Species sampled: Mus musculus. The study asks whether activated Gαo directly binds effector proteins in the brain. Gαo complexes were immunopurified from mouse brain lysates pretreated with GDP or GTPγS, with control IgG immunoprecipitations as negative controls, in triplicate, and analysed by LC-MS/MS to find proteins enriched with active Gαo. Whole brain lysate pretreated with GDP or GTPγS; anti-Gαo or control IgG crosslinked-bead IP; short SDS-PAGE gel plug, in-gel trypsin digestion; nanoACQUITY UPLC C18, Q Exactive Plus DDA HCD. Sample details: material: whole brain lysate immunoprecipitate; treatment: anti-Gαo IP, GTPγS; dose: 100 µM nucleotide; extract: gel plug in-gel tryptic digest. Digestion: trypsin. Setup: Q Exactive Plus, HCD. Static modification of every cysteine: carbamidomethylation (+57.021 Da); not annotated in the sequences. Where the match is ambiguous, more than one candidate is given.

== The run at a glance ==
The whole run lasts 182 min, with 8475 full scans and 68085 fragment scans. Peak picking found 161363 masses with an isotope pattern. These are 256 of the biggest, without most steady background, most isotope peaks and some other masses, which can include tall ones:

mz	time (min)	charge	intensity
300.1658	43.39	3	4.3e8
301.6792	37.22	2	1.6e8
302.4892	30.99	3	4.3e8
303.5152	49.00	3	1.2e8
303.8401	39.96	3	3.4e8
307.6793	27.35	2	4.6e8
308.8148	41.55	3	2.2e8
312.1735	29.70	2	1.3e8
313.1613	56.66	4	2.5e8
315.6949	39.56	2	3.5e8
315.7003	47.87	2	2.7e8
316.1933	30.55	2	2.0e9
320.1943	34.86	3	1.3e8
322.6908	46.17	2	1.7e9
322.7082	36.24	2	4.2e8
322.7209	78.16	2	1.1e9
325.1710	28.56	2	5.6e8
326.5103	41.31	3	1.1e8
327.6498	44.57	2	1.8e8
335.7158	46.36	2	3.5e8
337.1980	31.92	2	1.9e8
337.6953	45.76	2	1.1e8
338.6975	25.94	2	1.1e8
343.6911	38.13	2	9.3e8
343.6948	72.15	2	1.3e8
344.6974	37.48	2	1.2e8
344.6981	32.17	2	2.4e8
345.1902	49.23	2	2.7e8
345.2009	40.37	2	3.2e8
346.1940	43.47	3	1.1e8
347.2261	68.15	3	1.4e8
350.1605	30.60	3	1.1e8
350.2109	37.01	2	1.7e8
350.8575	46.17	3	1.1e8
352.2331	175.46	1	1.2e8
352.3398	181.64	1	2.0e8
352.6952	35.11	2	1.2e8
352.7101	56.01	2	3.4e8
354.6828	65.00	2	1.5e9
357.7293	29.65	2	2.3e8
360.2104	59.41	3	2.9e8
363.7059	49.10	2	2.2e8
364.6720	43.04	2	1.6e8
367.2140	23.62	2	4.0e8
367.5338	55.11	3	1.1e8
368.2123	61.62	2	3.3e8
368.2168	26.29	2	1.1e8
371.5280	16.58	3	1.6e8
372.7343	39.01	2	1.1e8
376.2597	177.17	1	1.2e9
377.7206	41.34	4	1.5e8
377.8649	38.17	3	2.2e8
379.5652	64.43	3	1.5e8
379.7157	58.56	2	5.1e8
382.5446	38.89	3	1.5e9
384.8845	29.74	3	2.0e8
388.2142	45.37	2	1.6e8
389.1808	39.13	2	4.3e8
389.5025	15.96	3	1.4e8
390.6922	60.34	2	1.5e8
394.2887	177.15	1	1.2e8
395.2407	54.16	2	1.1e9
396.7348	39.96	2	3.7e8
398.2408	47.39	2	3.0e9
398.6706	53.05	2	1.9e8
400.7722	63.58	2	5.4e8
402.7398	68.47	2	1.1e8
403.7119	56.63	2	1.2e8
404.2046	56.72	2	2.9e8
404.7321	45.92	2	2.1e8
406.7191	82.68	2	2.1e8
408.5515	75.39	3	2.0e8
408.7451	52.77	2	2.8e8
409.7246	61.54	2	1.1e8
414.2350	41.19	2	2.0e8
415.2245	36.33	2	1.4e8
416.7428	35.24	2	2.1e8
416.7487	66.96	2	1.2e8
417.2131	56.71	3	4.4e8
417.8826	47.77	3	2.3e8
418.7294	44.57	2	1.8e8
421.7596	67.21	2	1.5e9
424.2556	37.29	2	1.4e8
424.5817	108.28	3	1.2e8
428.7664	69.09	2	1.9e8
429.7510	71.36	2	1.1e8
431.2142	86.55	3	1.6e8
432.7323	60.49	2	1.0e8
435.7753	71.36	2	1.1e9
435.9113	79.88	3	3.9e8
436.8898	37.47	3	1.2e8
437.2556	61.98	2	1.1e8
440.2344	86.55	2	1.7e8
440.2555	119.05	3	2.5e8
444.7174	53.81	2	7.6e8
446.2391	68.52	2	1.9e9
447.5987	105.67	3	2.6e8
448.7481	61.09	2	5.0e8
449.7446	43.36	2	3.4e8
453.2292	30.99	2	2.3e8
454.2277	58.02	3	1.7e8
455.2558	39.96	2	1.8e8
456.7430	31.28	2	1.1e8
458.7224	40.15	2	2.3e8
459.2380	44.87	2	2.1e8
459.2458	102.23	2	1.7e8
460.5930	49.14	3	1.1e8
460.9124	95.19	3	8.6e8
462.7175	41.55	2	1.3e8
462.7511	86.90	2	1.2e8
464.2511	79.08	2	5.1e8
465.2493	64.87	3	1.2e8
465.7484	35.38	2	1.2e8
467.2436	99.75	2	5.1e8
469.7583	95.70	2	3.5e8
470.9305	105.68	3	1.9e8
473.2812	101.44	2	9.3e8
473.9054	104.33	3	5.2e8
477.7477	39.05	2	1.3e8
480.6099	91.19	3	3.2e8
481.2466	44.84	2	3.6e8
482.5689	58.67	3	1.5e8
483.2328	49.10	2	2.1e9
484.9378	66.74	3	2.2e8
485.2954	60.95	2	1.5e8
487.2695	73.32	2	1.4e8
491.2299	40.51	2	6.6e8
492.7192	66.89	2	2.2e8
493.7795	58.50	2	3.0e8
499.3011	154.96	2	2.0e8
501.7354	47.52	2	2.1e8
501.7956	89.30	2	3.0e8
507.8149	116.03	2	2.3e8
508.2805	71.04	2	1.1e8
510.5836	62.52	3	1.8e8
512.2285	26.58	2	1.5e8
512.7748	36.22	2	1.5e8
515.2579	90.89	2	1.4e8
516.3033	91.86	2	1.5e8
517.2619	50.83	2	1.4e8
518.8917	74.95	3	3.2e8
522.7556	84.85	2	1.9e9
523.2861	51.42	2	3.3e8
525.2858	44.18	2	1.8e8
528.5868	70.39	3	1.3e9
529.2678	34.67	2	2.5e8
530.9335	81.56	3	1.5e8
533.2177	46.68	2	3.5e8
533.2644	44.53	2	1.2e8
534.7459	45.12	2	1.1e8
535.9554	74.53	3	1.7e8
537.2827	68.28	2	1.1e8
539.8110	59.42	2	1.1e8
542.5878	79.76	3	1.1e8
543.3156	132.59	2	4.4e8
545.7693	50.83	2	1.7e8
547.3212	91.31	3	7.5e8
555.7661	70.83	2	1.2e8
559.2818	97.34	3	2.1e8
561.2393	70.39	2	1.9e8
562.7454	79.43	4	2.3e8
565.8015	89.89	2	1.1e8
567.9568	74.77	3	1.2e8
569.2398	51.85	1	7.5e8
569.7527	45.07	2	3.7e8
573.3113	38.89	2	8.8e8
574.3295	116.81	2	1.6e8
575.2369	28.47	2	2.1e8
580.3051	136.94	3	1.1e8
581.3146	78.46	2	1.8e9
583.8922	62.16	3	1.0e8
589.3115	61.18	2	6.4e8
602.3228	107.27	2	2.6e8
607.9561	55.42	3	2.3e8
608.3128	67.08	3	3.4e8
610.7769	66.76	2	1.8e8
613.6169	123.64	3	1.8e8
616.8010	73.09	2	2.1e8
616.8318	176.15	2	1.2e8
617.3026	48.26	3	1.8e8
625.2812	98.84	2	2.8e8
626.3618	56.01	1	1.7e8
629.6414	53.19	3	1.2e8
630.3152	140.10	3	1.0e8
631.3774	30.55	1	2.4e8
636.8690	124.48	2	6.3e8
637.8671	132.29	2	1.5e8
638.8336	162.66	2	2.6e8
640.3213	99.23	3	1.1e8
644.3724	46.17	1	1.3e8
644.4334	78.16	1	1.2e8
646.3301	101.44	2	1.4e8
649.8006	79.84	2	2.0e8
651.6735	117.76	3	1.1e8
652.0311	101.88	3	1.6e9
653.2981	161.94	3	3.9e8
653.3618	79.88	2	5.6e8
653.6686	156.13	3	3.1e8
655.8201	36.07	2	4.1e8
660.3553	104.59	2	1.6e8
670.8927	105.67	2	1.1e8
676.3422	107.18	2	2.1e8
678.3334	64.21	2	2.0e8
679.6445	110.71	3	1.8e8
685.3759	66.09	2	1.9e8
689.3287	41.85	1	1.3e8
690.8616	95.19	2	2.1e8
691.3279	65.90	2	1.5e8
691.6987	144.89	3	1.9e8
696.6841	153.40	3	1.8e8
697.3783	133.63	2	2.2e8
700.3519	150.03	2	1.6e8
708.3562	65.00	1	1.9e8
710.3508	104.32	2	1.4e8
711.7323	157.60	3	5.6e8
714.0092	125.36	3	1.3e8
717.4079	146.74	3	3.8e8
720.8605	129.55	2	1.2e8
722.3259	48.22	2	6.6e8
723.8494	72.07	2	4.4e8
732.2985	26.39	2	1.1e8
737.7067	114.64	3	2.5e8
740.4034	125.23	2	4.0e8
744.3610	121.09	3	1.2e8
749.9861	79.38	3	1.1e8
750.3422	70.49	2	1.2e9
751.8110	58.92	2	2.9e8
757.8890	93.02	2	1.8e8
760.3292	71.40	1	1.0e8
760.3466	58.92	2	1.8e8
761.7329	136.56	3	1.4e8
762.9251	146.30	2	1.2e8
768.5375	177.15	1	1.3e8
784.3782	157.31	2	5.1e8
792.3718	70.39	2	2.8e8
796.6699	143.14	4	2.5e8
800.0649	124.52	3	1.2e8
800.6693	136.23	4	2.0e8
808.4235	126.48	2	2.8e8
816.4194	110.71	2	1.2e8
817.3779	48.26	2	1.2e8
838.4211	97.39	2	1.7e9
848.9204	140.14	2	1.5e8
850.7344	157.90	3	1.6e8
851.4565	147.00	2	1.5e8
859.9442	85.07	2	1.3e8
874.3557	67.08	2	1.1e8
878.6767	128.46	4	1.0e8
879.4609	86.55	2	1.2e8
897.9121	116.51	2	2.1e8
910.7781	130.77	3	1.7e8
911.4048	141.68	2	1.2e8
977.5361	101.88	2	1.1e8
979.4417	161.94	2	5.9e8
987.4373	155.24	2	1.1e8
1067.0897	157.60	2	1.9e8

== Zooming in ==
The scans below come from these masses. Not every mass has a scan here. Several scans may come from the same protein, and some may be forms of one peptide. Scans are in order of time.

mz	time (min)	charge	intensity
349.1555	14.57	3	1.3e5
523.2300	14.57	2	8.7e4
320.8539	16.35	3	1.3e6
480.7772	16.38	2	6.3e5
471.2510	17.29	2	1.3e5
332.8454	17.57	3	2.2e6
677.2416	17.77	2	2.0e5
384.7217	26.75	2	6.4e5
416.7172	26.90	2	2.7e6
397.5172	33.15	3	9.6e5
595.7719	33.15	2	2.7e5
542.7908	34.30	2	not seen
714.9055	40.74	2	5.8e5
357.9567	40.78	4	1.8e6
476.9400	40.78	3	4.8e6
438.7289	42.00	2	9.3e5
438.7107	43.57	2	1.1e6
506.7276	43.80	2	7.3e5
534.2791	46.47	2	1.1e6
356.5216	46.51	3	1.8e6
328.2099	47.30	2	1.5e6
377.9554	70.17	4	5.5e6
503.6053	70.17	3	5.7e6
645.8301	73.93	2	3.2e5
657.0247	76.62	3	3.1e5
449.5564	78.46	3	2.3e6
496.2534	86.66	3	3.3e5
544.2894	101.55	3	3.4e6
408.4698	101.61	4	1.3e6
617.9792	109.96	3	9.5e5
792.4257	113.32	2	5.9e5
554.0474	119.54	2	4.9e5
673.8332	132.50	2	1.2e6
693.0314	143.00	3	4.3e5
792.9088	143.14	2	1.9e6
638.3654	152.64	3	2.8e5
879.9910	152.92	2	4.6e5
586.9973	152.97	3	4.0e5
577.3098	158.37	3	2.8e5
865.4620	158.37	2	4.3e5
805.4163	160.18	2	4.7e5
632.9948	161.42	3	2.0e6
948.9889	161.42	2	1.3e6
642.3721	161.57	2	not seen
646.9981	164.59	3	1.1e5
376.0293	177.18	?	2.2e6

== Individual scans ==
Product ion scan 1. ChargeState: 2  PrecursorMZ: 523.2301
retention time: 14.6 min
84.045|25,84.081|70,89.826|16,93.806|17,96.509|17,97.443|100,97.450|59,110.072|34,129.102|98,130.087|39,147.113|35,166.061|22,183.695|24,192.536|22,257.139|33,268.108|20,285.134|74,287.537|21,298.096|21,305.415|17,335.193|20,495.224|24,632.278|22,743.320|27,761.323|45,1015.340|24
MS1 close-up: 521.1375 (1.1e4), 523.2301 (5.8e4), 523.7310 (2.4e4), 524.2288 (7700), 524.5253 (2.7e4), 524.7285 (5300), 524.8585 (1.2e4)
Marked peaks: 147.113 y1; 335.193 y3; 495.224 y4; 632.278 y5; 761.323 y6; 285.134 b2; 129.102 y1-H2O; 130.087 y1-NH3; 743.320 y6-H2O; 257.139 a2; 84.045 imm E-H2O; 84.081 imm K-NH3; 110.072 imm H
Possible peptides:
1. FHEHCSTK 99%

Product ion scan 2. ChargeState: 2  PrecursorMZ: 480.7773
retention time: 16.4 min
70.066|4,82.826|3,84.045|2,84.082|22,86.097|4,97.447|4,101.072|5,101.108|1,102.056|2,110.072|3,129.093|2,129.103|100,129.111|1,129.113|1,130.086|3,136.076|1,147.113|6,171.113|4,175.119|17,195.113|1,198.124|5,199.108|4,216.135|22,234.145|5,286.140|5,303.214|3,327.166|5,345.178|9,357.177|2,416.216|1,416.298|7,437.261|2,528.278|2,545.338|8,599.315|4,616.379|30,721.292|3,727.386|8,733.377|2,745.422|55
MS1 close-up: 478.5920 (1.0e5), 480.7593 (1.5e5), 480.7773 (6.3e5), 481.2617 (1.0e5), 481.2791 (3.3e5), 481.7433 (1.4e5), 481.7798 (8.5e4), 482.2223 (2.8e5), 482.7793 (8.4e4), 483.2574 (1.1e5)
Marked peaks: 175.119 y1; 303.214 y2; 416.298 y3; 545.338 y4; 616.379 y5; 745.422 y6; 437.261 y7^2; 216.135 b2; 345.178 b3; 416.216 b4; 198.124 b2-H2O; 199.108 b2-NH3; 327.166 b3-H2O; 84.045 imm E-H2O; 84.082 imm K-NH3; 86.097 imm L/I; 101.108 imm K; 102.056 imm E; 129.113 imm R
Possible peptides:
1. SKEAEIKR 99%

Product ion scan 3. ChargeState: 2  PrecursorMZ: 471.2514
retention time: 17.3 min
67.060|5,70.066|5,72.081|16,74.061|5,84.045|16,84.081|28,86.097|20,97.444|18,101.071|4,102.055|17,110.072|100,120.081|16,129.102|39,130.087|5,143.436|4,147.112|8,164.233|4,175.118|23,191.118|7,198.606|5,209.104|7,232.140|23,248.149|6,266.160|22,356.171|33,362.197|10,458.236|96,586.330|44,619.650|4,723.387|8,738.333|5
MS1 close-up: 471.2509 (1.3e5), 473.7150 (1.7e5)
Marked peaks: 175.118 y1; 232.140 y2; 458.236 y4; 586.330 y5; 723.387 y6; 362.197 y6^2; 356.171 b3; 191.118 a2; 209.104 int(AH); 266.160 int(HK); 70.066 imm P; 84.045 imm E-H2O; 84.081 imm K-NH3; 102.055 imm E; 110.072 imm H; 120.081 imm F
Possible peptides:
1. FAHKPEGR 99%

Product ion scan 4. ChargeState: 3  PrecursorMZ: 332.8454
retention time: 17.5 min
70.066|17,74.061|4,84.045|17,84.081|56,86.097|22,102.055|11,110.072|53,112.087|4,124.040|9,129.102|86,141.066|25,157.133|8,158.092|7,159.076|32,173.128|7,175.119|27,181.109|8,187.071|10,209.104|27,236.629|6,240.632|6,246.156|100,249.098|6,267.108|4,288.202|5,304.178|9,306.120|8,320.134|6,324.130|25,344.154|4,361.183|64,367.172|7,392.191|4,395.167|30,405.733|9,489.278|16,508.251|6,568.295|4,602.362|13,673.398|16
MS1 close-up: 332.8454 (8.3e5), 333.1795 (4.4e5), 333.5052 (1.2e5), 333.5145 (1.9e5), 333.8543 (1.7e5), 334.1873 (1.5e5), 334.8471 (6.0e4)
Marked peaks: 175.119 y1; 246.156 y2; 361.183 y3; 489.278 y4; 602.362 y5; 673.398 y6; 405.733 y7^2; 187.071 b2; 324.130 b3; 395.167 b4; 508.251 b5; 158.092 y1-NH3; 344.154 y3-NH3; 236.629 y4-NH3^2; 306.120 b3-H2O; 159.076 a2; 367.172 a4; 181.109 int(HA-CO); 209.104 int(HA); 249.098 int(EH-H2O); 267.108 int(EH); 84.045 imm E-H2O; 84.081 imm K-NH3; 86.097 imm L/I; 102.055 imm E; 110.072 imm H; 112.087 imm R-NH3
Possible peptides:
1. GEHAIKDAR 50%
2. GEHALKDAR 50%
I/L variants: identical fragment masses.

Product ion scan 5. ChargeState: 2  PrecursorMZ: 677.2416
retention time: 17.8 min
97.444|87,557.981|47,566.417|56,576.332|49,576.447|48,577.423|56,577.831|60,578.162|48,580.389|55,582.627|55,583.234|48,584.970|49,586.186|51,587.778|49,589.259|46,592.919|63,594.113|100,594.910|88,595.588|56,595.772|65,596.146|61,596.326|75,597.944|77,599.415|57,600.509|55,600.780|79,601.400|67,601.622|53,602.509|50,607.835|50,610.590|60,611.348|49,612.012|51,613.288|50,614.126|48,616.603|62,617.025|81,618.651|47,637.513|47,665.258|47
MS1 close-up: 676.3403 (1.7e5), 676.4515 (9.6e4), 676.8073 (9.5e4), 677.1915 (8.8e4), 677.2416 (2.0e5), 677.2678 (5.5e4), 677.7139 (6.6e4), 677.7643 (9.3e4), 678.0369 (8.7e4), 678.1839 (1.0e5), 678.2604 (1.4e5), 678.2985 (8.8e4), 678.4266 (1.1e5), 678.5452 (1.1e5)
Marked peaks: none made
Possible peptides: unknown

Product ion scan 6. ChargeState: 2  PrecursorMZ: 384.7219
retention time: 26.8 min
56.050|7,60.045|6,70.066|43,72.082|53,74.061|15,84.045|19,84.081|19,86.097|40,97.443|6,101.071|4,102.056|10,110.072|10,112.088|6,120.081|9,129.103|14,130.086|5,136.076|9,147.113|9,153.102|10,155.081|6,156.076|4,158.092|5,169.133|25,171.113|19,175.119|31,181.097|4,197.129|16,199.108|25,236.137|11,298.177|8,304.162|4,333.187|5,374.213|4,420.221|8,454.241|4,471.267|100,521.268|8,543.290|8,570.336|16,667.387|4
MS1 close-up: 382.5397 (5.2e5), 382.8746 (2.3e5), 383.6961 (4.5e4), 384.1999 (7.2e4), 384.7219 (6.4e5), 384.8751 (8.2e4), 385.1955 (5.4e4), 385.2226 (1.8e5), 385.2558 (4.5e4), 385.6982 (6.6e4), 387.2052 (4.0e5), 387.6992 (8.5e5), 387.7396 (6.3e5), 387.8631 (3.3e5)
Marked peaks: 175.119 y1; 374.213 y3; 471.267 y4; 236.137 y4^2; 570.336 y5; 667.387 y6; 199.108 b2; 298.177 b3; 158.092 y1-NH3; 454.241 y4-NH3; 181.097 b2-H2O; 74.061 a1; 171.113 a2; 169.133 int(PV-CO); 197.129 int(PV); 70.066 imm P; 72.082 imm V; 84.045 imm Q-NH3; 101.071 imm Q; 112.088 imm R-NH3
Possible peptides:
1. TPVPAQR 99%

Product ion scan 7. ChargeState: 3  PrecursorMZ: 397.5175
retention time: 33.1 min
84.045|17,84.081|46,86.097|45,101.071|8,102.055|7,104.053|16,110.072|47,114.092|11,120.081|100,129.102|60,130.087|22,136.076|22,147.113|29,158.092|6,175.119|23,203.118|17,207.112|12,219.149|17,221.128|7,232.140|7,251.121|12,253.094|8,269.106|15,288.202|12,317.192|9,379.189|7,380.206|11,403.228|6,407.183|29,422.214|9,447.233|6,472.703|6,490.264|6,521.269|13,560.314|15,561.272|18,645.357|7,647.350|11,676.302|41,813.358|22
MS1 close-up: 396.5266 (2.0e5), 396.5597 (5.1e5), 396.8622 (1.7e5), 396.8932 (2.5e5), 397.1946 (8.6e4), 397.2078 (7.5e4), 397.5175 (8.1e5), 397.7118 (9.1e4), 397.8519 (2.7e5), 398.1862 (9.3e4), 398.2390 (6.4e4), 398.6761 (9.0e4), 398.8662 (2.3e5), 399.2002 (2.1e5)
Marked peaks: 175.119 y1; 232.140 y2; 447.233 y4; 561.272 y5; 676.302 y6; 813.358 y7; 407.183 y7^2; 472.703 y8^2; 158.092 y1-NH3; 219.149 a2; 253.094 int(HD); 269.106 int(MH); 84.045 imm Q-NH3; 101.071 imm Q; 104.053 imm M; 110.072 imm H; 120.081 imm F
Possible peptides:
1. VFMHDNSQGR 99%

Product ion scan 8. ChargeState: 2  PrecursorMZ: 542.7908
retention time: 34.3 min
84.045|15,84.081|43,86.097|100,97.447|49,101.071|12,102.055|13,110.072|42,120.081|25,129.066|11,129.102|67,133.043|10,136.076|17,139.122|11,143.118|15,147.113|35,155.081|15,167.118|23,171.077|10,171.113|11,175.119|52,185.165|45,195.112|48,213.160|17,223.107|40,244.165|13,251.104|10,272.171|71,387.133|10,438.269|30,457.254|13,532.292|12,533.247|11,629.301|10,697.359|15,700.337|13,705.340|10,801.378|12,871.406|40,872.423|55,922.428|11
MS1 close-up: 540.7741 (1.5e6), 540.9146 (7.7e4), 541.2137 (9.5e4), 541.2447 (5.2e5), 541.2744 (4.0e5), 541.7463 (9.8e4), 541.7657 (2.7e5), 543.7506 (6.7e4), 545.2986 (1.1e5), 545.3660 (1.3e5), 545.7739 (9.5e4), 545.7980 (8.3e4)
Marked peaks: 175.119 y1; 272.171 y2; 457.254 y4; 629.301 y6; 700.337 y7; 801.378 y8; 872.423 y9; 213.160 b2; 438.269 b5-H2O; 185.165 a2; 84.045 imm Q-NH3; 86.097 imm L/I; 101.071 imm Q
Possible peptides:
1. IVATAGN[Deamidated]GQPR 95%

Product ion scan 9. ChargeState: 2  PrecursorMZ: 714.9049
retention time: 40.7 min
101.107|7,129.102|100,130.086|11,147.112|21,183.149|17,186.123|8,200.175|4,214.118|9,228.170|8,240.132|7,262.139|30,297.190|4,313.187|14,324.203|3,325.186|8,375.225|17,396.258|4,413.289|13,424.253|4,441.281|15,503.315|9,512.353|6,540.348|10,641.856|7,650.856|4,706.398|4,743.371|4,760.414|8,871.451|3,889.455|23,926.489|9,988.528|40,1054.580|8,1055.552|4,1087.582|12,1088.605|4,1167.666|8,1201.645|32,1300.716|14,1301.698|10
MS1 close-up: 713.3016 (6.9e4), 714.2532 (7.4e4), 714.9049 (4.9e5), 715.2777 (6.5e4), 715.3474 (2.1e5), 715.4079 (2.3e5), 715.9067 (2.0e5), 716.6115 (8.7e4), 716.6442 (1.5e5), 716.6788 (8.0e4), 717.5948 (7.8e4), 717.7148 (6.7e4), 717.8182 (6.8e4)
Marked peaks: 147.112 y1; 262.139 y2; 375.225 y3; 503.315 y4; 760.414 y6; 889.455 y7; 988.528 y8; 1087.582 y9; 1201.645 y10; 1300.716 y11; 650.856 y11^2; 228.170 b2; 441.281 b4; 540.348 b5; 926.489 b8; 1054.580 b9; 1167.666 b10; 641.856 b11^2; 129.102 y1-H2O; 130.086 y1-NH3; 871.451 y7-H2O; 324.203 b3-H2O; 325.186 b3-NH3; 424.253 b4-NH3; 101.107 a1; 200.175 a2; 413.289 a4; 512.353 a5; 706.398 parent-NH3^2; 186.123 int(VN-CO); 214.118 int(VN); 313.187 int(VNV)
Possible peptides:
1. KVNVVEQEKIDK 99%

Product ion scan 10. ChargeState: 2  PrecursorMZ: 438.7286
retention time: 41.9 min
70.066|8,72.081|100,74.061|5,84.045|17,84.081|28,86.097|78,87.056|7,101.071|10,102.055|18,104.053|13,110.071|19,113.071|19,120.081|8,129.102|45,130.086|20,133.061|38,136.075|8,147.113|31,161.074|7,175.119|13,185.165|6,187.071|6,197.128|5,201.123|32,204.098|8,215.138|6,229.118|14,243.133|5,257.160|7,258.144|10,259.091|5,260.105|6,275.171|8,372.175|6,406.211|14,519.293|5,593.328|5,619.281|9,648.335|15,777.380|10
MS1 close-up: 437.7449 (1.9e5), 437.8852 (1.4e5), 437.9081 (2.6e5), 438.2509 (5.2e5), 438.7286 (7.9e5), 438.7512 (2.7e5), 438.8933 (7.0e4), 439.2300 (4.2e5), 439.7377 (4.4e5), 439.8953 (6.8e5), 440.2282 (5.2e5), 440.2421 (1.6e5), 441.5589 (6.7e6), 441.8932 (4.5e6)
Marked peaks: 147.113 y1; 275.171 y2; 406.211 y3; 519.293 y4; 648.335 y5; 777.380 y6; 229.118 b2; 129.102 y1-H2O; 130.086 y1-NH3; 257.160 y2-H2O; 258.144 y2-NH3; 201.123 a2; 215.138 int(EI-CO); 243.133 int(EI); 259.091 int(EE); 260.105 int(MQ); 372.175 int(EEI); 72.081 imm V; 84.045 imm E-H2O; 84.081 imm K-NH3; 86.097 imm L/I; 101.071 imm Q; 102.055 imm E; 104.053 imm M
Possible peptides:
1. VEEIMQK 99%

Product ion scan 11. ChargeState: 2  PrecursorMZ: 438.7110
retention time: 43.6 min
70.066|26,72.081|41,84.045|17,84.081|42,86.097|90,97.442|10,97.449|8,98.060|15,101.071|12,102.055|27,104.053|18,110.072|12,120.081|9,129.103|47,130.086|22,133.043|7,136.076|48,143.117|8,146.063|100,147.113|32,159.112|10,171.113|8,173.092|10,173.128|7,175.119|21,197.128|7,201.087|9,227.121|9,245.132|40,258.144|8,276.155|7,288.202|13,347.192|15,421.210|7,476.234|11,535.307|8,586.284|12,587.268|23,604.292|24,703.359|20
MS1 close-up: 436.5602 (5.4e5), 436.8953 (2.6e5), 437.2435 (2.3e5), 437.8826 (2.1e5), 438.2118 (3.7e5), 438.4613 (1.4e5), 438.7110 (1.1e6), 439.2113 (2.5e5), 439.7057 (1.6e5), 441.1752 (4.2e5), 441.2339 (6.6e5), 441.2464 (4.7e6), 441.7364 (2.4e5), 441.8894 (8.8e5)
Marked peaks: 147.113 y1; 276.155 y2; 347.192 y3; 476.234 y4; 604.292 y5; 703.359 y6; 129.103 y1-H2O; 130.086 y1-NH3; 258.144 y2-H2O; 586.284 y5-H2O; 587.268 y5-NH3; 146.063 a1; 245.132 a2; 173.092 int(EA-CO); 201.087 int(EA); 72.081 imm V; 84.045 imm E-H2O; 84.081 imm K-NH3; 101.071 imm Q; 102.055 imm E; 104.053 imm M
Possible peptides:
1. [Acetyl]-MVQEAEK 90%

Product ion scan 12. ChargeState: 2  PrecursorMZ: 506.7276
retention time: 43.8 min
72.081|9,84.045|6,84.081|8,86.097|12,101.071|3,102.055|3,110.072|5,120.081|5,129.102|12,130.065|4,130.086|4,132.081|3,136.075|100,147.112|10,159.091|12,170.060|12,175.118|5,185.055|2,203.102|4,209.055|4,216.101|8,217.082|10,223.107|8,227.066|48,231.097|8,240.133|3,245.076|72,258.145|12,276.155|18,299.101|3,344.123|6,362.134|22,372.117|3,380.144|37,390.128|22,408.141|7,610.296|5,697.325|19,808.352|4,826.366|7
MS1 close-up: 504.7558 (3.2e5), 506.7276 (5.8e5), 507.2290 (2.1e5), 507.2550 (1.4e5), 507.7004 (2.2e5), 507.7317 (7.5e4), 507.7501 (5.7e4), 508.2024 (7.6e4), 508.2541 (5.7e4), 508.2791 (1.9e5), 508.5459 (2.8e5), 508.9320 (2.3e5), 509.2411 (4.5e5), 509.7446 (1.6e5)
Marked peaks: 147.112 y1; 276.155 y2; 245.076 b2; 408.141 b3; 129.102 y1-H2O; 130.086 y1-NH3; 258.145 y2-H2O; 227.066 b2-H2O; 390.128 b3-H2O; 102.055 a1; 217.082 a2; 380.144 a3; 72.081 imm V; 84.045 imm E-H2O; 84.081 imm K-NH3; 136.075 imm Y
Possible peptides:
1. EDYTVEEK 55%

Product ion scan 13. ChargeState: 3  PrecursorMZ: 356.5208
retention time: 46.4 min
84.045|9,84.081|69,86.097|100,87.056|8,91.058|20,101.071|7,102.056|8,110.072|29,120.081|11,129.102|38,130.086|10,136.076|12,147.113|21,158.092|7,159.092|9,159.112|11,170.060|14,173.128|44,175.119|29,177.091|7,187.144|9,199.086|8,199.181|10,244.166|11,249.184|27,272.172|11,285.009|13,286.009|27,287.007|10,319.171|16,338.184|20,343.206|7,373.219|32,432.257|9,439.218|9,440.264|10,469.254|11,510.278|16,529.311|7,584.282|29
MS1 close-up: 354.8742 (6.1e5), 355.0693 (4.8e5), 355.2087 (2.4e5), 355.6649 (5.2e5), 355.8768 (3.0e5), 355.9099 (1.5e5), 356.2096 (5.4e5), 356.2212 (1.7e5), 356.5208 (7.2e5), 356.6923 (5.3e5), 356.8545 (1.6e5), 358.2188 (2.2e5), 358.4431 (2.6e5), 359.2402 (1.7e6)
Marked peaks: 175.119 y1; 373.219 y3; 510.278 y4; 158.092 y1-NH3; 173.128 a2; 84.045 imm E-H2O; 86.097 imm L/I; 102.056 imm E; 110.072 imm H
Possible peptides:
1. SLDEIHPTR 90%

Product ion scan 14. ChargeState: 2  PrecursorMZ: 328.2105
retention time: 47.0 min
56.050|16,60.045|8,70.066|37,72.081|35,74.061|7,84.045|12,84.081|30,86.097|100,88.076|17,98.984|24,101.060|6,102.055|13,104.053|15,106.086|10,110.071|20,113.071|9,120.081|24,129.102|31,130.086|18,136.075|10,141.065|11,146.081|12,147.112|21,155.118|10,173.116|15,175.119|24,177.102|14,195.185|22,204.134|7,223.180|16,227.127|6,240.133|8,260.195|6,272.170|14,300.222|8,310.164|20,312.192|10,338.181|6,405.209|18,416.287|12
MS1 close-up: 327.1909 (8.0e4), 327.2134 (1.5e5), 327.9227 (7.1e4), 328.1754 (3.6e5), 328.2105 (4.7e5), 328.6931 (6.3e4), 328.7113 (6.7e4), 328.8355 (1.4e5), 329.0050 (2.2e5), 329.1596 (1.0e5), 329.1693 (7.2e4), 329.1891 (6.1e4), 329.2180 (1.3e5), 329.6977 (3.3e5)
Marked peaks: 147.112 y1; 260.195 y2; 416.287 y4; 84.045 b1; 141.065 b2; 240.133 b3; 129.102 y1-H2O; 130.086 y1-NH3; 56.050 a1; 113.071 a2; 72.081 imm V; 84.081 imm K-NH3; 86.097 imm L/I
Possible peptides:
1. [Delta:H(2)C(2)]-GGVVGIK 85%

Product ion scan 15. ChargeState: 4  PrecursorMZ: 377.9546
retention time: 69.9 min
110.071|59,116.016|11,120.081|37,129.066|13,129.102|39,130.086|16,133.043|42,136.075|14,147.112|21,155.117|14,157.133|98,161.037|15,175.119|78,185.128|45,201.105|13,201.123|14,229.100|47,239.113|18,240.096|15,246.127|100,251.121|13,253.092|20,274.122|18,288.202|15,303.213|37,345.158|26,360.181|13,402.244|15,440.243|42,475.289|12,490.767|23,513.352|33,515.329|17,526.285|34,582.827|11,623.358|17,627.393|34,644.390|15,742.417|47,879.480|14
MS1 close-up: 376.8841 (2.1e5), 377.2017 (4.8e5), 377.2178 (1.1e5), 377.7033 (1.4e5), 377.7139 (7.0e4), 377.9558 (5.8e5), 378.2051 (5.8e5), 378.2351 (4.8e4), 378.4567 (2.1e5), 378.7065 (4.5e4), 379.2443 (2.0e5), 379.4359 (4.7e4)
Marked peaks: 175.119 y1; 303.213 y2; 513.352 y4; 627.393 y5; 742.417 y6; 879.480 y7; 440.243 y7^2; 490.767 y8^2; 526.285 y9^2; 582.827 y10^2; 274.122 b2; 345.158 b3; 133.043 a1; 246.127 a2; 157.133 int(LA-CO); 185.128 int(LA); 239.113 int(TH); 253.092 int(HD); 110.071 imm H
Possible peptides:
1. CLALATHDNPLKR 99%

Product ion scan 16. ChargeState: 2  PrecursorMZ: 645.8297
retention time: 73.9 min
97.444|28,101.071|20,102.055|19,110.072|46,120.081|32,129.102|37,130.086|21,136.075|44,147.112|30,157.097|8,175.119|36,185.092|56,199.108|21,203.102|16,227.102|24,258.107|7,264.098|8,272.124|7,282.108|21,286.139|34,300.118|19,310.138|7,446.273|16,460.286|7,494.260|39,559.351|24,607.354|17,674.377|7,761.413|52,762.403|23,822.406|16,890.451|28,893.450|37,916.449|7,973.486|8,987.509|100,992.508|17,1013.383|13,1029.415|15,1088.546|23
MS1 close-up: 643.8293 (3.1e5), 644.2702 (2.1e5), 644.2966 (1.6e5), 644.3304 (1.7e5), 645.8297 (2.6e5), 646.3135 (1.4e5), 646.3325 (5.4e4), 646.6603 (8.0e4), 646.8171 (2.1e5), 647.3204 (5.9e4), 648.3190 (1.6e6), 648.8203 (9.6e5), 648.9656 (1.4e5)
Marked peaks: 175.119 y1; 446.273 y4; 559.351 y5; 674.377 y6; 761.413 y7; 890.451 y8; 987.509 y9; 494.260 y9^2; 1088.546 y10; 203.102 b2; 185.092 b2-H2O; 286.139 b3-H2O; 199.108 int(TP); 227.102 int(PE); 102.055 imm E
Possible peptides:
1. TTTPESDLGTLR 99%

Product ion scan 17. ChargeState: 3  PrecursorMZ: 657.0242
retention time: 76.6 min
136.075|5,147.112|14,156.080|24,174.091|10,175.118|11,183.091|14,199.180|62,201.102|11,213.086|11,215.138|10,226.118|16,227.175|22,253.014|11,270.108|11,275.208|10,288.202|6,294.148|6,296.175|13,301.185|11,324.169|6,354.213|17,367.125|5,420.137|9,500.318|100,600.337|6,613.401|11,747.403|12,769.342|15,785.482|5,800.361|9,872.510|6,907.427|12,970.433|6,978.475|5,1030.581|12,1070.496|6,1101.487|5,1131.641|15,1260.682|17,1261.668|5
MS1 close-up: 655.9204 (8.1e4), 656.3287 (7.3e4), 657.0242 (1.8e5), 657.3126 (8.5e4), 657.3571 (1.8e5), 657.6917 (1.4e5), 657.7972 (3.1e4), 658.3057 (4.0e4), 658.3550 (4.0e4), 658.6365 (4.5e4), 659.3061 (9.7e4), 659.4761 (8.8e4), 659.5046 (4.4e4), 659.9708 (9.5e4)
Marked peaks: 147.112 y1; 275.208 y2; 500.318 y4; 613.401 y5; 785.482 y7; 872.510 y8; 1030.581 y10; 1131.641 y11; 1260.682 y12; 227.175 b2; 978.475 b10-H2O; 199.180 a2; 213.086 int(PD); 226.118 int(PQ); 270.108 int(GPD); 354.213 int(PQK)
Possible peptides:
1. LLNGPDVETGTSTAIPQKK 99%

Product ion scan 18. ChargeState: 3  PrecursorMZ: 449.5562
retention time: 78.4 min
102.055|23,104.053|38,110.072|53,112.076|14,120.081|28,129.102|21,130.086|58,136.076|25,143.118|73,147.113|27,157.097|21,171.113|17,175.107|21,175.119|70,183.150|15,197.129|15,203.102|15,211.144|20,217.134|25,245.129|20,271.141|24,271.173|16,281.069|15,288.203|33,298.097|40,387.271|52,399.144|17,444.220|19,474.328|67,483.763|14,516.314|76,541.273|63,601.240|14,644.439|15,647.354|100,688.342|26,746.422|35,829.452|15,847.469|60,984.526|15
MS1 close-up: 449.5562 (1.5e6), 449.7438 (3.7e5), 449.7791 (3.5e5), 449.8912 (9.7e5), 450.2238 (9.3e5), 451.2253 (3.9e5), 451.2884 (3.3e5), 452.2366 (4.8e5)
Marked peaks: 175.119 y1; 288.203 y2; 387.271 y3; 516.314 y4; 647.354 y5; 746.422 y6; 847.469 y7; 984.526 y8; 203.102 b2; 601.240 b5; 271.173 y2-NH3; 829.452 y7-H2O; 483.763 y8-H2O^2; 175.107 a2; 298.097 int(CH); 399.144 int(TCH); 102.055 imm E; 104.053 imm M; 110.072 imm H
Possible peptides:
1. TTCHTVMEVLR 99%

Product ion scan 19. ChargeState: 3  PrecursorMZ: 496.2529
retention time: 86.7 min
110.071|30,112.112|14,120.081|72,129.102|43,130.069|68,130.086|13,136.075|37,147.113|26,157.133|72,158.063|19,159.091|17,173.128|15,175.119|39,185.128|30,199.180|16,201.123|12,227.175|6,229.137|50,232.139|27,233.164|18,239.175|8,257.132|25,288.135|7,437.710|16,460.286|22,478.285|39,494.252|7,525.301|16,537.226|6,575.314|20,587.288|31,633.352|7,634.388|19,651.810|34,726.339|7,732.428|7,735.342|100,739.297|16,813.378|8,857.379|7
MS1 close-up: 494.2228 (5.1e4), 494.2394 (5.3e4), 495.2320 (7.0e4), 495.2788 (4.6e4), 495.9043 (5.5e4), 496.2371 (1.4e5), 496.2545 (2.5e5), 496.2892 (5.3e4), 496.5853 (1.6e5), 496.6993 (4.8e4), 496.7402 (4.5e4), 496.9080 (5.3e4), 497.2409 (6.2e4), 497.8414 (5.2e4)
Marked peaks: 175.119 y1; 232.139 y2; 437.710 y8^2; 494.252 y9^2; 587.288 y10^2; 651.810 y11^2; 185.128 b2; 857.379 y8-NH3; 157.133 a2; 159.091 imm W
Possible peptides:
1. ALEWLGADRNEGR 99%

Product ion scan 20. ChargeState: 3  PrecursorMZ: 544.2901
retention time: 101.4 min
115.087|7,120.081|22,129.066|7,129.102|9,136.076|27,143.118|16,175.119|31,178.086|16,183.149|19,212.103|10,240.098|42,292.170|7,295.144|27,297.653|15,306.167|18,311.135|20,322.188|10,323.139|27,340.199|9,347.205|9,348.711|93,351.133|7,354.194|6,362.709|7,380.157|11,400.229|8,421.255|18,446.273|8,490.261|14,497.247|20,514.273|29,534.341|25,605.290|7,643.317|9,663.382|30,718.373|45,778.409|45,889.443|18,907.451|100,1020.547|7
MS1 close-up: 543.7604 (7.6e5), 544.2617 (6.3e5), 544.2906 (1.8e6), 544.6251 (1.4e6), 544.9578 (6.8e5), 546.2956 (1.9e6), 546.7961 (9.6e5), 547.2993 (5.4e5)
Marked peaks: 175.119 y1; 322.188 y2; 421.255 y3; 534.341 y4; 663.382 y5; 778.409 y6; 907.451 y7; 400.229 b3; 514.273 b4; 306.167 b5^2; 362.709 b6^2; 889.443 y7-H2O; 497.247 b4-NH3; 297.653 b5-NH3^2; 354.194 b6-NH3^2; 212.103 int(NP); 120.081 imm F
Possible peptides:
1. RKDNPIEDELVFR 99%

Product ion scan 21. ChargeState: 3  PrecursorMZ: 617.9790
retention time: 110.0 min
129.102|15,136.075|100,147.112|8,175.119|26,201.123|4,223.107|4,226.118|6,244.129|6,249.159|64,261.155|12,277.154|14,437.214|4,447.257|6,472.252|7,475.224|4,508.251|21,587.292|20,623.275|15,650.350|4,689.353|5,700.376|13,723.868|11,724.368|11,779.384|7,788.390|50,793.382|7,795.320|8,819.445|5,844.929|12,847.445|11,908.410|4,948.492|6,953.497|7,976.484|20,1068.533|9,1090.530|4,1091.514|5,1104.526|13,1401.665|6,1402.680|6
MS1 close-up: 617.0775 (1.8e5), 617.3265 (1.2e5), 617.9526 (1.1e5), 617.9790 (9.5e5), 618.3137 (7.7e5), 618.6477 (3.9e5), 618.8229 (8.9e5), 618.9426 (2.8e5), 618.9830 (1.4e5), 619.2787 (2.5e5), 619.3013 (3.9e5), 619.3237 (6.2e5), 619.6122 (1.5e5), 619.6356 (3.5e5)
Marked peaks: 175.119 y1; 437.214 y3; 508.251 y4; 623.275 y5; 795.320 y7; 908.410 y8; 1104.526 y10; 723.868 y13^2; 788.390 y14^2; 844.929 y15^2; 277.154 b2; 779.384 y14-H2O^2; 249.159 a2; 472.252 int(ESVR); 136.075 imm Y; 724.368 y13^2+i
Possible peptides:
1. YLESVRPVLGDDAFDR 99%
Probable second peptide in the scan: RAPFDLFENK/2 at m/z 618.82, with 147.112 y1; 261.155 y2; 587.292 b5; 650.350 y5; 700.376 b6; 847.445 b7; 976.484 b8; 1090.530 b9

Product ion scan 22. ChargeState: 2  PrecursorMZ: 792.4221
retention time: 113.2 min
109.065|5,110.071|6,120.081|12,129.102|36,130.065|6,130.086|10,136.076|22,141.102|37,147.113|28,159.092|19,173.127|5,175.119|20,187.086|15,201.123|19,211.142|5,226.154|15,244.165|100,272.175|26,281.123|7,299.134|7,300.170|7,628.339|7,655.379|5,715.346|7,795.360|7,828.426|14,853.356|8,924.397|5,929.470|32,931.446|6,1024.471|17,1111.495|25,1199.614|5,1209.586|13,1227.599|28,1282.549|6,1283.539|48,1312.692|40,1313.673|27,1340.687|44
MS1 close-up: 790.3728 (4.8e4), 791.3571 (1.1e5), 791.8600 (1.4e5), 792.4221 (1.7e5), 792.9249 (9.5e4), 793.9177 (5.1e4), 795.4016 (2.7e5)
Marked peaks: 147.113 y1; 244.165 y2; 1227.599 y11; 715.346 b6; 828.426 b7; 1340.687 b12; 129.102 y1-H2O; 130.086 y1-NH3; 226.154 y2-H2O; 1209.586 y11-H2O
Possible peptides:
1. RSLPTCLPVCGVPK 70%

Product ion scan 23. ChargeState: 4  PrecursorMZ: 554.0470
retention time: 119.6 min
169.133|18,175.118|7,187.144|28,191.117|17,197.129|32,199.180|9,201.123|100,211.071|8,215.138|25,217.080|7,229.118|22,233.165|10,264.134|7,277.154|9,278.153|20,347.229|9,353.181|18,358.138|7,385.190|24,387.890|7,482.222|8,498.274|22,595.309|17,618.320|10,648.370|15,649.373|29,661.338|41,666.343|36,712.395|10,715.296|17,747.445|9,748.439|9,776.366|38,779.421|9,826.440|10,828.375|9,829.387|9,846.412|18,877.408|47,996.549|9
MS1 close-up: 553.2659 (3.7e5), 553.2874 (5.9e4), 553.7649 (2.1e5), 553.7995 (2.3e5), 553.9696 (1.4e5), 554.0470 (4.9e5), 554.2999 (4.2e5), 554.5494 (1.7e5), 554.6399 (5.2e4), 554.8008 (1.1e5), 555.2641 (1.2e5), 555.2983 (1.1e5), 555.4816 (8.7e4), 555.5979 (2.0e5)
Marked peaks: none made
Possible peptides: not identified

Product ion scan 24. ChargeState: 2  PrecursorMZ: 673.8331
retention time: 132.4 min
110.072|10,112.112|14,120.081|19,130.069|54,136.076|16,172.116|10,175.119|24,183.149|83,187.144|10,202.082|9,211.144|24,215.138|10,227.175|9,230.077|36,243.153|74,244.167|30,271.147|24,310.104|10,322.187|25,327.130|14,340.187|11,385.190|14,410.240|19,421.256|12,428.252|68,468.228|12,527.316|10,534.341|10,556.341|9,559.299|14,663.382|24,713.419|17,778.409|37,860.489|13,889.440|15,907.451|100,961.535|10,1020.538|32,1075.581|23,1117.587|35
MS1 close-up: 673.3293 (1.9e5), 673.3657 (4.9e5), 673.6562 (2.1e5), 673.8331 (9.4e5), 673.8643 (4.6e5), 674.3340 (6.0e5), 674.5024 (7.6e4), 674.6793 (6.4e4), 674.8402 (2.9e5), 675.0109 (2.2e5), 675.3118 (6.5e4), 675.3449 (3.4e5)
Relative to scan 20, this peptide measures about 284.20 Da lighter. Shared peaks include that scan's y1, y2, y3, y4, y5, y6 and y7. Shifted by that mass: that scan's b4 to 230.077 (b2 here).
Marked peaks: 175.119 y1; 322.187 y2; 421.256 y3; 534.341 y4; 663.382 y5; 778.409 y6; 907.451 y7; 1020.538 y8; 1117.587 y9; 559.299 y9^2; 230.077 b2; 327.130 b3; 889.440 y7-H2O; 310.104 b3-NH3; 202.082 a2; 183.149 int(PI-CO); 211.144 int(PI); 340.187 int(PIE); 120.081 imm F
Possible peptides:
1. DNPIEDELVFR 99%

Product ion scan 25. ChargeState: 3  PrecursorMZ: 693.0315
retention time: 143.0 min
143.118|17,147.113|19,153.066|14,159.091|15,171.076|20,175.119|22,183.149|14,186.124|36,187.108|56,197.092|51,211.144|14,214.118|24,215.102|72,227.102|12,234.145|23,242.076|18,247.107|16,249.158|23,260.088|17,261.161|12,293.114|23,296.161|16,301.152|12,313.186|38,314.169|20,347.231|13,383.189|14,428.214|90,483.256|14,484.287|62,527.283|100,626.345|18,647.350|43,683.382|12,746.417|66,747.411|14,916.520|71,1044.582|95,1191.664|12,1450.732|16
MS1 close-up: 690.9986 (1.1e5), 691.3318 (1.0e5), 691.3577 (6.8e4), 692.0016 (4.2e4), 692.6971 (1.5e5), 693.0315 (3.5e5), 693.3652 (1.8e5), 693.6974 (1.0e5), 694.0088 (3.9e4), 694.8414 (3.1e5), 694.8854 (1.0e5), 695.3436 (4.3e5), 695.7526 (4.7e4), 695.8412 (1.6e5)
Marked peaks: none made
Possible peptides: none found

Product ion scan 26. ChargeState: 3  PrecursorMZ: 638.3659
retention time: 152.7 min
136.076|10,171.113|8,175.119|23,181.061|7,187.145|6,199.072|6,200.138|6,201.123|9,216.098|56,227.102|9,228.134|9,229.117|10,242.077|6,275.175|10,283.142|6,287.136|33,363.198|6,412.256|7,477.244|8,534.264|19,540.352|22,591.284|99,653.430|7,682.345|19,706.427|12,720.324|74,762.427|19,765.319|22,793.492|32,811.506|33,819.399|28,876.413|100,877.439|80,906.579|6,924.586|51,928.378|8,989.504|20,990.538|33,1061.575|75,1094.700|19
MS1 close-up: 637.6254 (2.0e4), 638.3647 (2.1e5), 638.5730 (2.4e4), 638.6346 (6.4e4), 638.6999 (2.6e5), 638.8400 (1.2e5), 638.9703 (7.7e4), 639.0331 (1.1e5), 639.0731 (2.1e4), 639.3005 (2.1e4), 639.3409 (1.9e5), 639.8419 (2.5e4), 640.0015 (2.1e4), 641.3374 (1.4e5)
Marked peaks: 175.119 y1; 363.198 y3; 477.244 y4; 534.264 y5; 591.284 y6; 720.324 y7; 819.399 y8; 876.413 y9; 989.504 y10; 540.352 b6; 653.430 b7; 811.506 b9; 924.586 b10; 1094.700 b12; 287.136 y6-H2O^2; 793.492 b9-H2O; 906.579 b10-H2O; 171.113 int(GI); 201.123 int(SL); 228.134 int(GGI); 229.117 int(VE)
Possible peptides:
1. KGGILAIASLIGVEGGNSTR 99%

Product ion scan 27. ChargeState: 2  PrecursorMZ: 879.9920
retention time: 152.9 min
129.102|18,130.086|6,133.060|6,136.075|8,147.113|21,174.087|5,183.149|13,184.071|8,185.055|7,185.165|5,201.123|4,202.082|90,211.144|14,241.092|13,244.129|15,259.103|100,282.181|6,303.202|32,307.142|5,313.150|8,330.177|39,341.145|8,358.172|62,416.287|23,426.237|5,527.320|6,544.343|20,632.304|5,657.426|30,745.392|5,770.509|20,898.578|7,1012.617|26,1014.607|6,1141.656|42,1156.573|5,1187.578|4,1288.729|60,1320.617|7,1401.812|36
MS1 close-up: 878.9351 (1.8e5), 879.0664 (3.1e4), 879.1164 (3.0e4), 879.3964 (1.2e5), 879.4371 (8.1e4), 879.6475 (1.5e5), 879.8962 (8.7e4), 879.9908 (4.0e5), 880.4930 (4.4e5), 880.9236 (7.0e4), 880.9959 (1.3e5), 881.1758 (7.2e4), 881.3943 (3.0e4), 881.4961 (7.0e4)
Marked peaks: 147.113 y1; 303.202 y3; 416.287 y4; 544.343 y5; 657.426 y6; 770.509 y7; 898.578 y8; 1012.617 y9; 1141.656 y10; 1288.729 y11; 1401.812 y12; 202.082 b2; 259.103 b3; 358.172 b4; 129.102 y1-H2O; 130.086 y1-NH3; 527.320 y5-NH3; 184.071 b2-H2O; 185.055 b2-NH3; 241.092 b3-H2O; 341.145 b4-NH3; 174.087 a2; 330.177 a4; 244.129 int(SGV)
Possible peptides:
1. NSGVLFENQLLQIGVK 99%

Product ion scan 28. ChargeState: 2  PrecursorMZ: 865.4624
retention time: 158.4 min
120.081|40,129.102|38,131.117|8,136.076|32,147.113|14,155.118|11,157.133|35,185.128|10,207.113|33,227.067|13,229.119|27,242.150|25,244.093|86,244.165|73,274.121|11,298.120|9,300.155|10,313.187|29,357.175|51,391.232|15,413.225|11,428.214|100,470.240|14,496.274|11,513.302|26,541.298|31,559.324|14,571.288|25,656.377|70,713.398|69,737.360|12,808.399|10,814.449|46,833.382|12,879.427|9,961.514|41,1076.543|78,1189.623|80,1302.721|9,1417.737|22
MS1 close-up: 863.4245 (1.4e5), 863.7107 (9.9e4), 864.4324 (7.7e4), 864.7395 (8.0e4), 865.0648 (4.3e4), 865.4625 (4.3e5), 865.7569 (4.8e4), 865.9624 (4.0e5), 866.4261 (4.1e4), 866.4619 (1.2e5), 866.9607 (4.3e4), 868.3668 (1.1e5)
Marked peaks: 147.113 y1; 244.165 y2; 391.232 y3; 559.324 y5; 656.377 y6; 713.398 y7; 814.449 y8; 961.514 y9; 1076.543 y10; 1189.623 y11; 1417.737 y13; 185.128 b2; 313.187 b3; 428.214 b4; 541.298 b5; 129.102 y1-H2O; 157.133 a2; 513.302 a5; 229.119 int(DI); 242.150 int(LQ); 244.093 int(QD); 357.175 int(LQD); 120.081 imm F
Possible peptides:
1. ALQDILDFTGPPAFPK 99%

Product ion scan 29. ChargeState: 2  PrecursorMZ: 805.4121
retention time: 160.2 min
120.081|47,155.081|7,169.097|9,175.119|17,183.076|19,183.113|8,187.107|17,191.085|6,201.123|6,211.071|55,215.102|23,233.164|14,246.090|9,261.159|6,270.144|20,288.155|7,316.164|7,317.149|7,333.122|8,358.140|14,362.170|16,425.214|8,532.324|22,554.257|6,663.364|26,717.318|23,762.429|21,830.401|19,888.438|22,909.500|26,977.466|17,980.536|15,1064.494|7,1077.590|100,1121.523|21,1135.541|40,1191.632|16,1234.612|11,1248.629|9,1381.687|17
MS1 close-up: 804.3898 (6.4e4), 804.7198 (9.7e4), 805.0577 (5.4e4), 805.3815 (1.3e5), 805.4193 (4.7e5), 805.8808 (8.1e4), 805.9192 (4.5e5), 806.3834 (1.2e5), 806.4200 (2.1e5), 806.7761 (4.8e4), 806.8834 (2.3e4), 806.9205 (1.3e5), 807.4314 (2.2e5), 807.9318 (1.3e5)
Marked peaks: 175.119 y1; 532.324 y4; 663.364 y5; 762.429 y6; 909.500 y7; 980.536 y8; 1077.590 y9; 1191.632 y10; 201.123 b2; 288.155 b3; 183.113 b2-H2O; 270.144 b3-H2O; 169.097 int(PA); 233.164 int(FL-CO); 246.090 int(MN); 261.159 int(FL); 316.164 int(PAF); 333.122 int(SMN); 120.081 imm F
Possible peptides:
1. LSSMNPAFVMPFLR 99%

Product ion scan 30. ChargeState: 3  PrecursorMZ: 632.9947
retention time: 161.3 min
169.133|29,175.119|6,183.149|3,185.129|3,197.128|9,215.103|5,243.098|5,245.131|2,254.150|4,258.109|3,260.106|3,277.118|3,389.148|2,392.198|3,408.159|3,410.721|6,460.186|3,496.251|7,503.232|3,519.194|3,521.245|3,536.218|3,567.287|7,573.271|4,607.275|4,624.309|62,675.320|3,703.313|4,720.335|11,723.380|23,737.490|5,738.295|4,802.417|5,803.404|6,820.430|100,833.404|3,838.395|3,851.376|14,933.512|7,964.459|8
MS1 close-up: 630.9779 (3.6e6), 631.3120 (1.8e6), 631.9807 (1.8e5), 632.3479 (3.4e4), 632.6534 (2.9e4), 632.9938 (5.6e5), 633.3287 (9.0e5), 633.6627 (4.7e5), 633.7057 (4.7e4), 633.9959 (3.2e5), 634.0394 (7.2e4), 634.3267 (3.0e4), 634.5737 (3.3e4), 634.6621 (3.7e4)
Marked peaks: 175.119 y1; 496.251 y4; 567.287 y5; 624.309 y6; 723.380 y7; 820.430 y8; 410.721 y8^2; 933.512 y9; 185.129 b2; 573.271 b5; 720.335 b6; 851.376 b7; 964.459 b8; 392.198 y3-NH3; 607.275 y6-NH3; 802.417 y8-H2O; 803.404 y8-NH3; 703.313 b6-NH3; 169.133 int(PV-CO); 197.128 int(PV); 245.131 int(MI); 254.150 int(PVG); 258.109 int(QE); 260.106 int(MQ); 277.118 int(EF); 389.148 int(MQE); 408.159 int(EFM); 460.186 int(AMQE); 521.245 int(EFMI); 536.218 int(MQEF)
Possible peptides:
1. LAMQEFMILPVGASSFR 99%

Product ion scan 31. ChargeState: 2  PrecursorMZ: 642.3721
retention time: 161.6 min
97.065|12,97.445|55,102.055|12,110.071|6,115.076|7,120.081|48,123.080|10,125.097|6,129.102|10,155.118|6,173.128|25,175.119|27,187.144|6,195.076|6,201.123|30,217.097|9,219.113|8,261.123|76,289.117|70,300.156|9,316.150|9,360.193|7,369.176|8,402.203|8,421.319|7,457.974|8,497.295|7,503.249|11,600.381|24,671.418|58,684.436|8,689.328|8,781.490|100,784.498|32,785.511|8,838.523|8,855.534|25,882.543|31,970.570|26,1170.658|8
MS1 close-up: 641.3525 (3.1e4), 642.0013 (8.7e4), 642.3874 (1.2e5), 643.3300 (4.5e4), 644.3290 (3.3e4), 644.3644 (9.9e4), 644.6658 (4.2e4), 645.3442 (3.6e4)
Marked peaks: 175.119 y1; 684.436 y6; 781.490 y7; 882.543 y8; 289.117 b2; 402.203 b3; 503.249 b4; 261.123 a2; 173.128 int(LS-CO); 201.123 int(LS); 120.081 imm F
Possible peptides:
1. [Delta:H(2)C(2)]-DFLTPPLLSVR 75%

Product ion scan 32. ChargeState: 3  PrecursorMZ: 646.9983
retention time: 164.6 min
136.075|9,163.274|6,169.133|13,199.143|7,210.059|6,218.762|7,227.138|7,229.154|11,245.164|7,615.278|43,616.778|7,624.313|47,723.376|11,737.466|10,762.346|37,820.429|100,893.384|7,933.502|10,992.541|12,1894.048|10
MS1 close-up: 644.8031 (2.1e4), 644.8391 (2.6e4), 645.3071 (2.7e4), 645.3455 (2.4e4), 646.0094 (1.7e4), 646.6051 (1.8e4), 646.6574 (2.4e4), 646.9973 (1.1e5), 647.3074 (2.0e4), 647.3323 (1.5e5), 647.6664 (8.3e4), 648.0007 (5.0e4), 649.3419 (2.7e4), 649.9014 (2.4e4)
Relative to scan 30, the neutral mass is about 42.01 Da heavier. Shared peaks include scan 30's y6, y7, y8 and y9. Moved by the same mass: scan 30's b2 to 227.138, b5 to 615.278, b6 to 762.346, b7 to 893.384.
Marked peaks: 624.313 y6; 723.376 y7; 820.429 y8; 933.502 y9; 227.138 b2; 615.278 b5; 762.346 b6; 893.384 b7; 199.143 a2
Possible peptides:
1. [Acetyl]-LAMQEFMILPVGASSFR 90%

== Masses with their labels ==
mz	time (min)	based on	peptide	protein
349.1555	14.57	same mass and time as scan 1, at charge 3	FHEHCSTK	Raf1
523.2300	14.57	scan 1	FHEHCSTK	Raf1
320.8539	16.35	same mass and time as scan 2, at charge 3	SKEAEIKR	Ap2a1 (or a close relative)
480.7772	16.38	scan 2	SKEAEIKR	Ap2a1 (or a close relative)
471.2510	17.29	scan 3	FAHKPEGR	Mtmr2
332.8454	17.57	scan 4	GEHAIKDAR (I or L uncertain)	KRT2 of Homo sapiens (or a close relative), a contaminant
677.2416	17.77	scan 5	unknown	-
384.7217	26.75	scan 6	TPVPAQR	Raf1
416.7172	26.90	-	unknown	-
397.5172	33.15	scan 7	VFMHDNSQGR	Mtor
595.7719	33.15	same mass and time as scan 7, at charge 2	VFMHDNSQGR	Mtor
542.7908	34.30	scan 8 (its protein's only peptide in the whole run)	IVATAGN[Deamidated]GQPR	Map3k7 (rests on one peptide)
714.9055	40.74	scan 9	KVNVVEQEKIDK	Eno1
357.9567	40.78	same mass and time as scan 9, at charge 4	KVNVVEQEKIDK	Eno1
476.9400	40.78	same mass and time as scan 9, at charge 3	KVNVVEQEKIDK	Eno1
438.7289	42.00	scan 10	VEEIMQK	Ppm1b
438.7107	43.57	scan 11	[Acetyl]-MVQEAEK	Hspa8
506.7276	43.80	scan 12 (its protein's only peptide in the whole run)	EDYTVEEK (uncertain)	Rnf115, if the peptide is right (rests on one peptide)
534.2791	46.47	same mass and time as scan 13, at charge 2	SLDEIHPTR	Rims1
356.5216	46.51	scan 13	SLDEIHPTR	Rims1
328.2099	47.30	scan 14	[Delta:H(2)C(2)]-GGVVGIK	Aldoa
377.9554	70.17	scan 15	CLALATHDNPLKR	Atp2a2
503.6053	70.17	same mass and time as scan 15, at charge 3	CLALATHDNPLKR	Atp2a2
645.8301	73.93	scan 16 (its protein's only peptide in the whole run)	TTTPESDLGTLR	Tenm3 (rests on one peptide)
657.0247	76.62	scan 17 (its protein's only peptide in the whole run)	LLNGPDVETGTSTAIPQKK	Tmem165 (rests on one peptide)
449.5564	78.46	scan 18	TTCHTVMEVLR	Mtor
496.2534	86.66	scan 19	ALEWLGADRNEGR	Mtor
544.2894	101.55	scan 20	RKDNPIEDELVFR	Trim3
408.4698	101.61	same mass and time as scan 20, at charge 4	RKDNPIEDELVFR	Trim3
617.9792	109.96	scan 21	YLESVRPVLGDDAFDR	Cpt1c
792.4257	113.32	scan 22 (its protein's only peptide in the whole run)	RSLPTCLPVCGVPK (uncertain)	Masp1, if the peptide is right (rests on one peptide)
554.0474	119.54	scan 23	unknown	-
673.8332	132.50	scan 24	DNPIEDELVFR	Trim3
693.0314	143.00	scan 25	unknown	-
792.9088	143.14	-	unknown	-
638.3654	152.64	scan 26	KGGILAIASLIGVEGGNSTR	Mtor
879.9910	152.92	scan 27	NSGVLFENQLLQIGVK	Ap2a1
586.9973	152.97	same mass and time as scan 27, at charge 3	NSGVLFENQLLQIGVK	Ap2a1
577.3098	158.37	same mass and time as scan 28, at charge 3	ALQDILDFTGPPAFPK	Map7d2
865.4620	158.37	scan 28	ALQDILDFTGPPAFPK	Map7d2
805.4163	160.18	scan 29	LSSMNPAFVMPFLR	Mtor
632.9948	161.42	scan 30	LAMQEFMILPVGASSFR	Eno1
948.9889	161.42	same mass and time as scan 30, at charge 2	LAMQEFMILPVGASSFR	Eno1
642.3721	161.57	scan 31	[Delta:H(2)C(2)]-DFLTPPLLSVR (uncertain)	Ap2a1, if the peptide is right
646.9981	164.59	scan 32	[Acetyl]-LAMQEFMILPVGASSFR	Eno1
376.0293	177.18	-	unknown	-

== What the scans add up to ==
- Scans 1 and 6: 2 peptides of RAF proto-oncogene serine/threonine-protein kinase (Raf1, Q99N57). These scans cover residues 172-179 and 310-316 of its 648 residues.
- Scans 2 and 27: 2 peptides of AP-2 complex subunit alpha-1 (Ap2a1, P17426). These scans cover residues 25-32 and 751-766 of its 977 residues. 1 of the peptides could also come from a close relative. Scan 31 may belong here too.
- Scans 7, 18, 19, 26 and 29: 5 peptides of Serine/threonine-protein kinase mTOR (Mtor, Q9JLN9). These scans cover residues 84-103, 152-164, 718-731, 1081-1090 and 2398-2408 of its 2549 residues.
- Scans 9, 30 and 32: 2 peptides of Alpha-enolase (Eno1, P17182). These scans cover residues 81-92 and 163-179 of its 434 residues.
- Scans 20 and 24: 2 peptides of Tripartite motif-containing protein 3 (Trim3, Q9R1R2). These scans cover residues 463-475 of its 744 residues.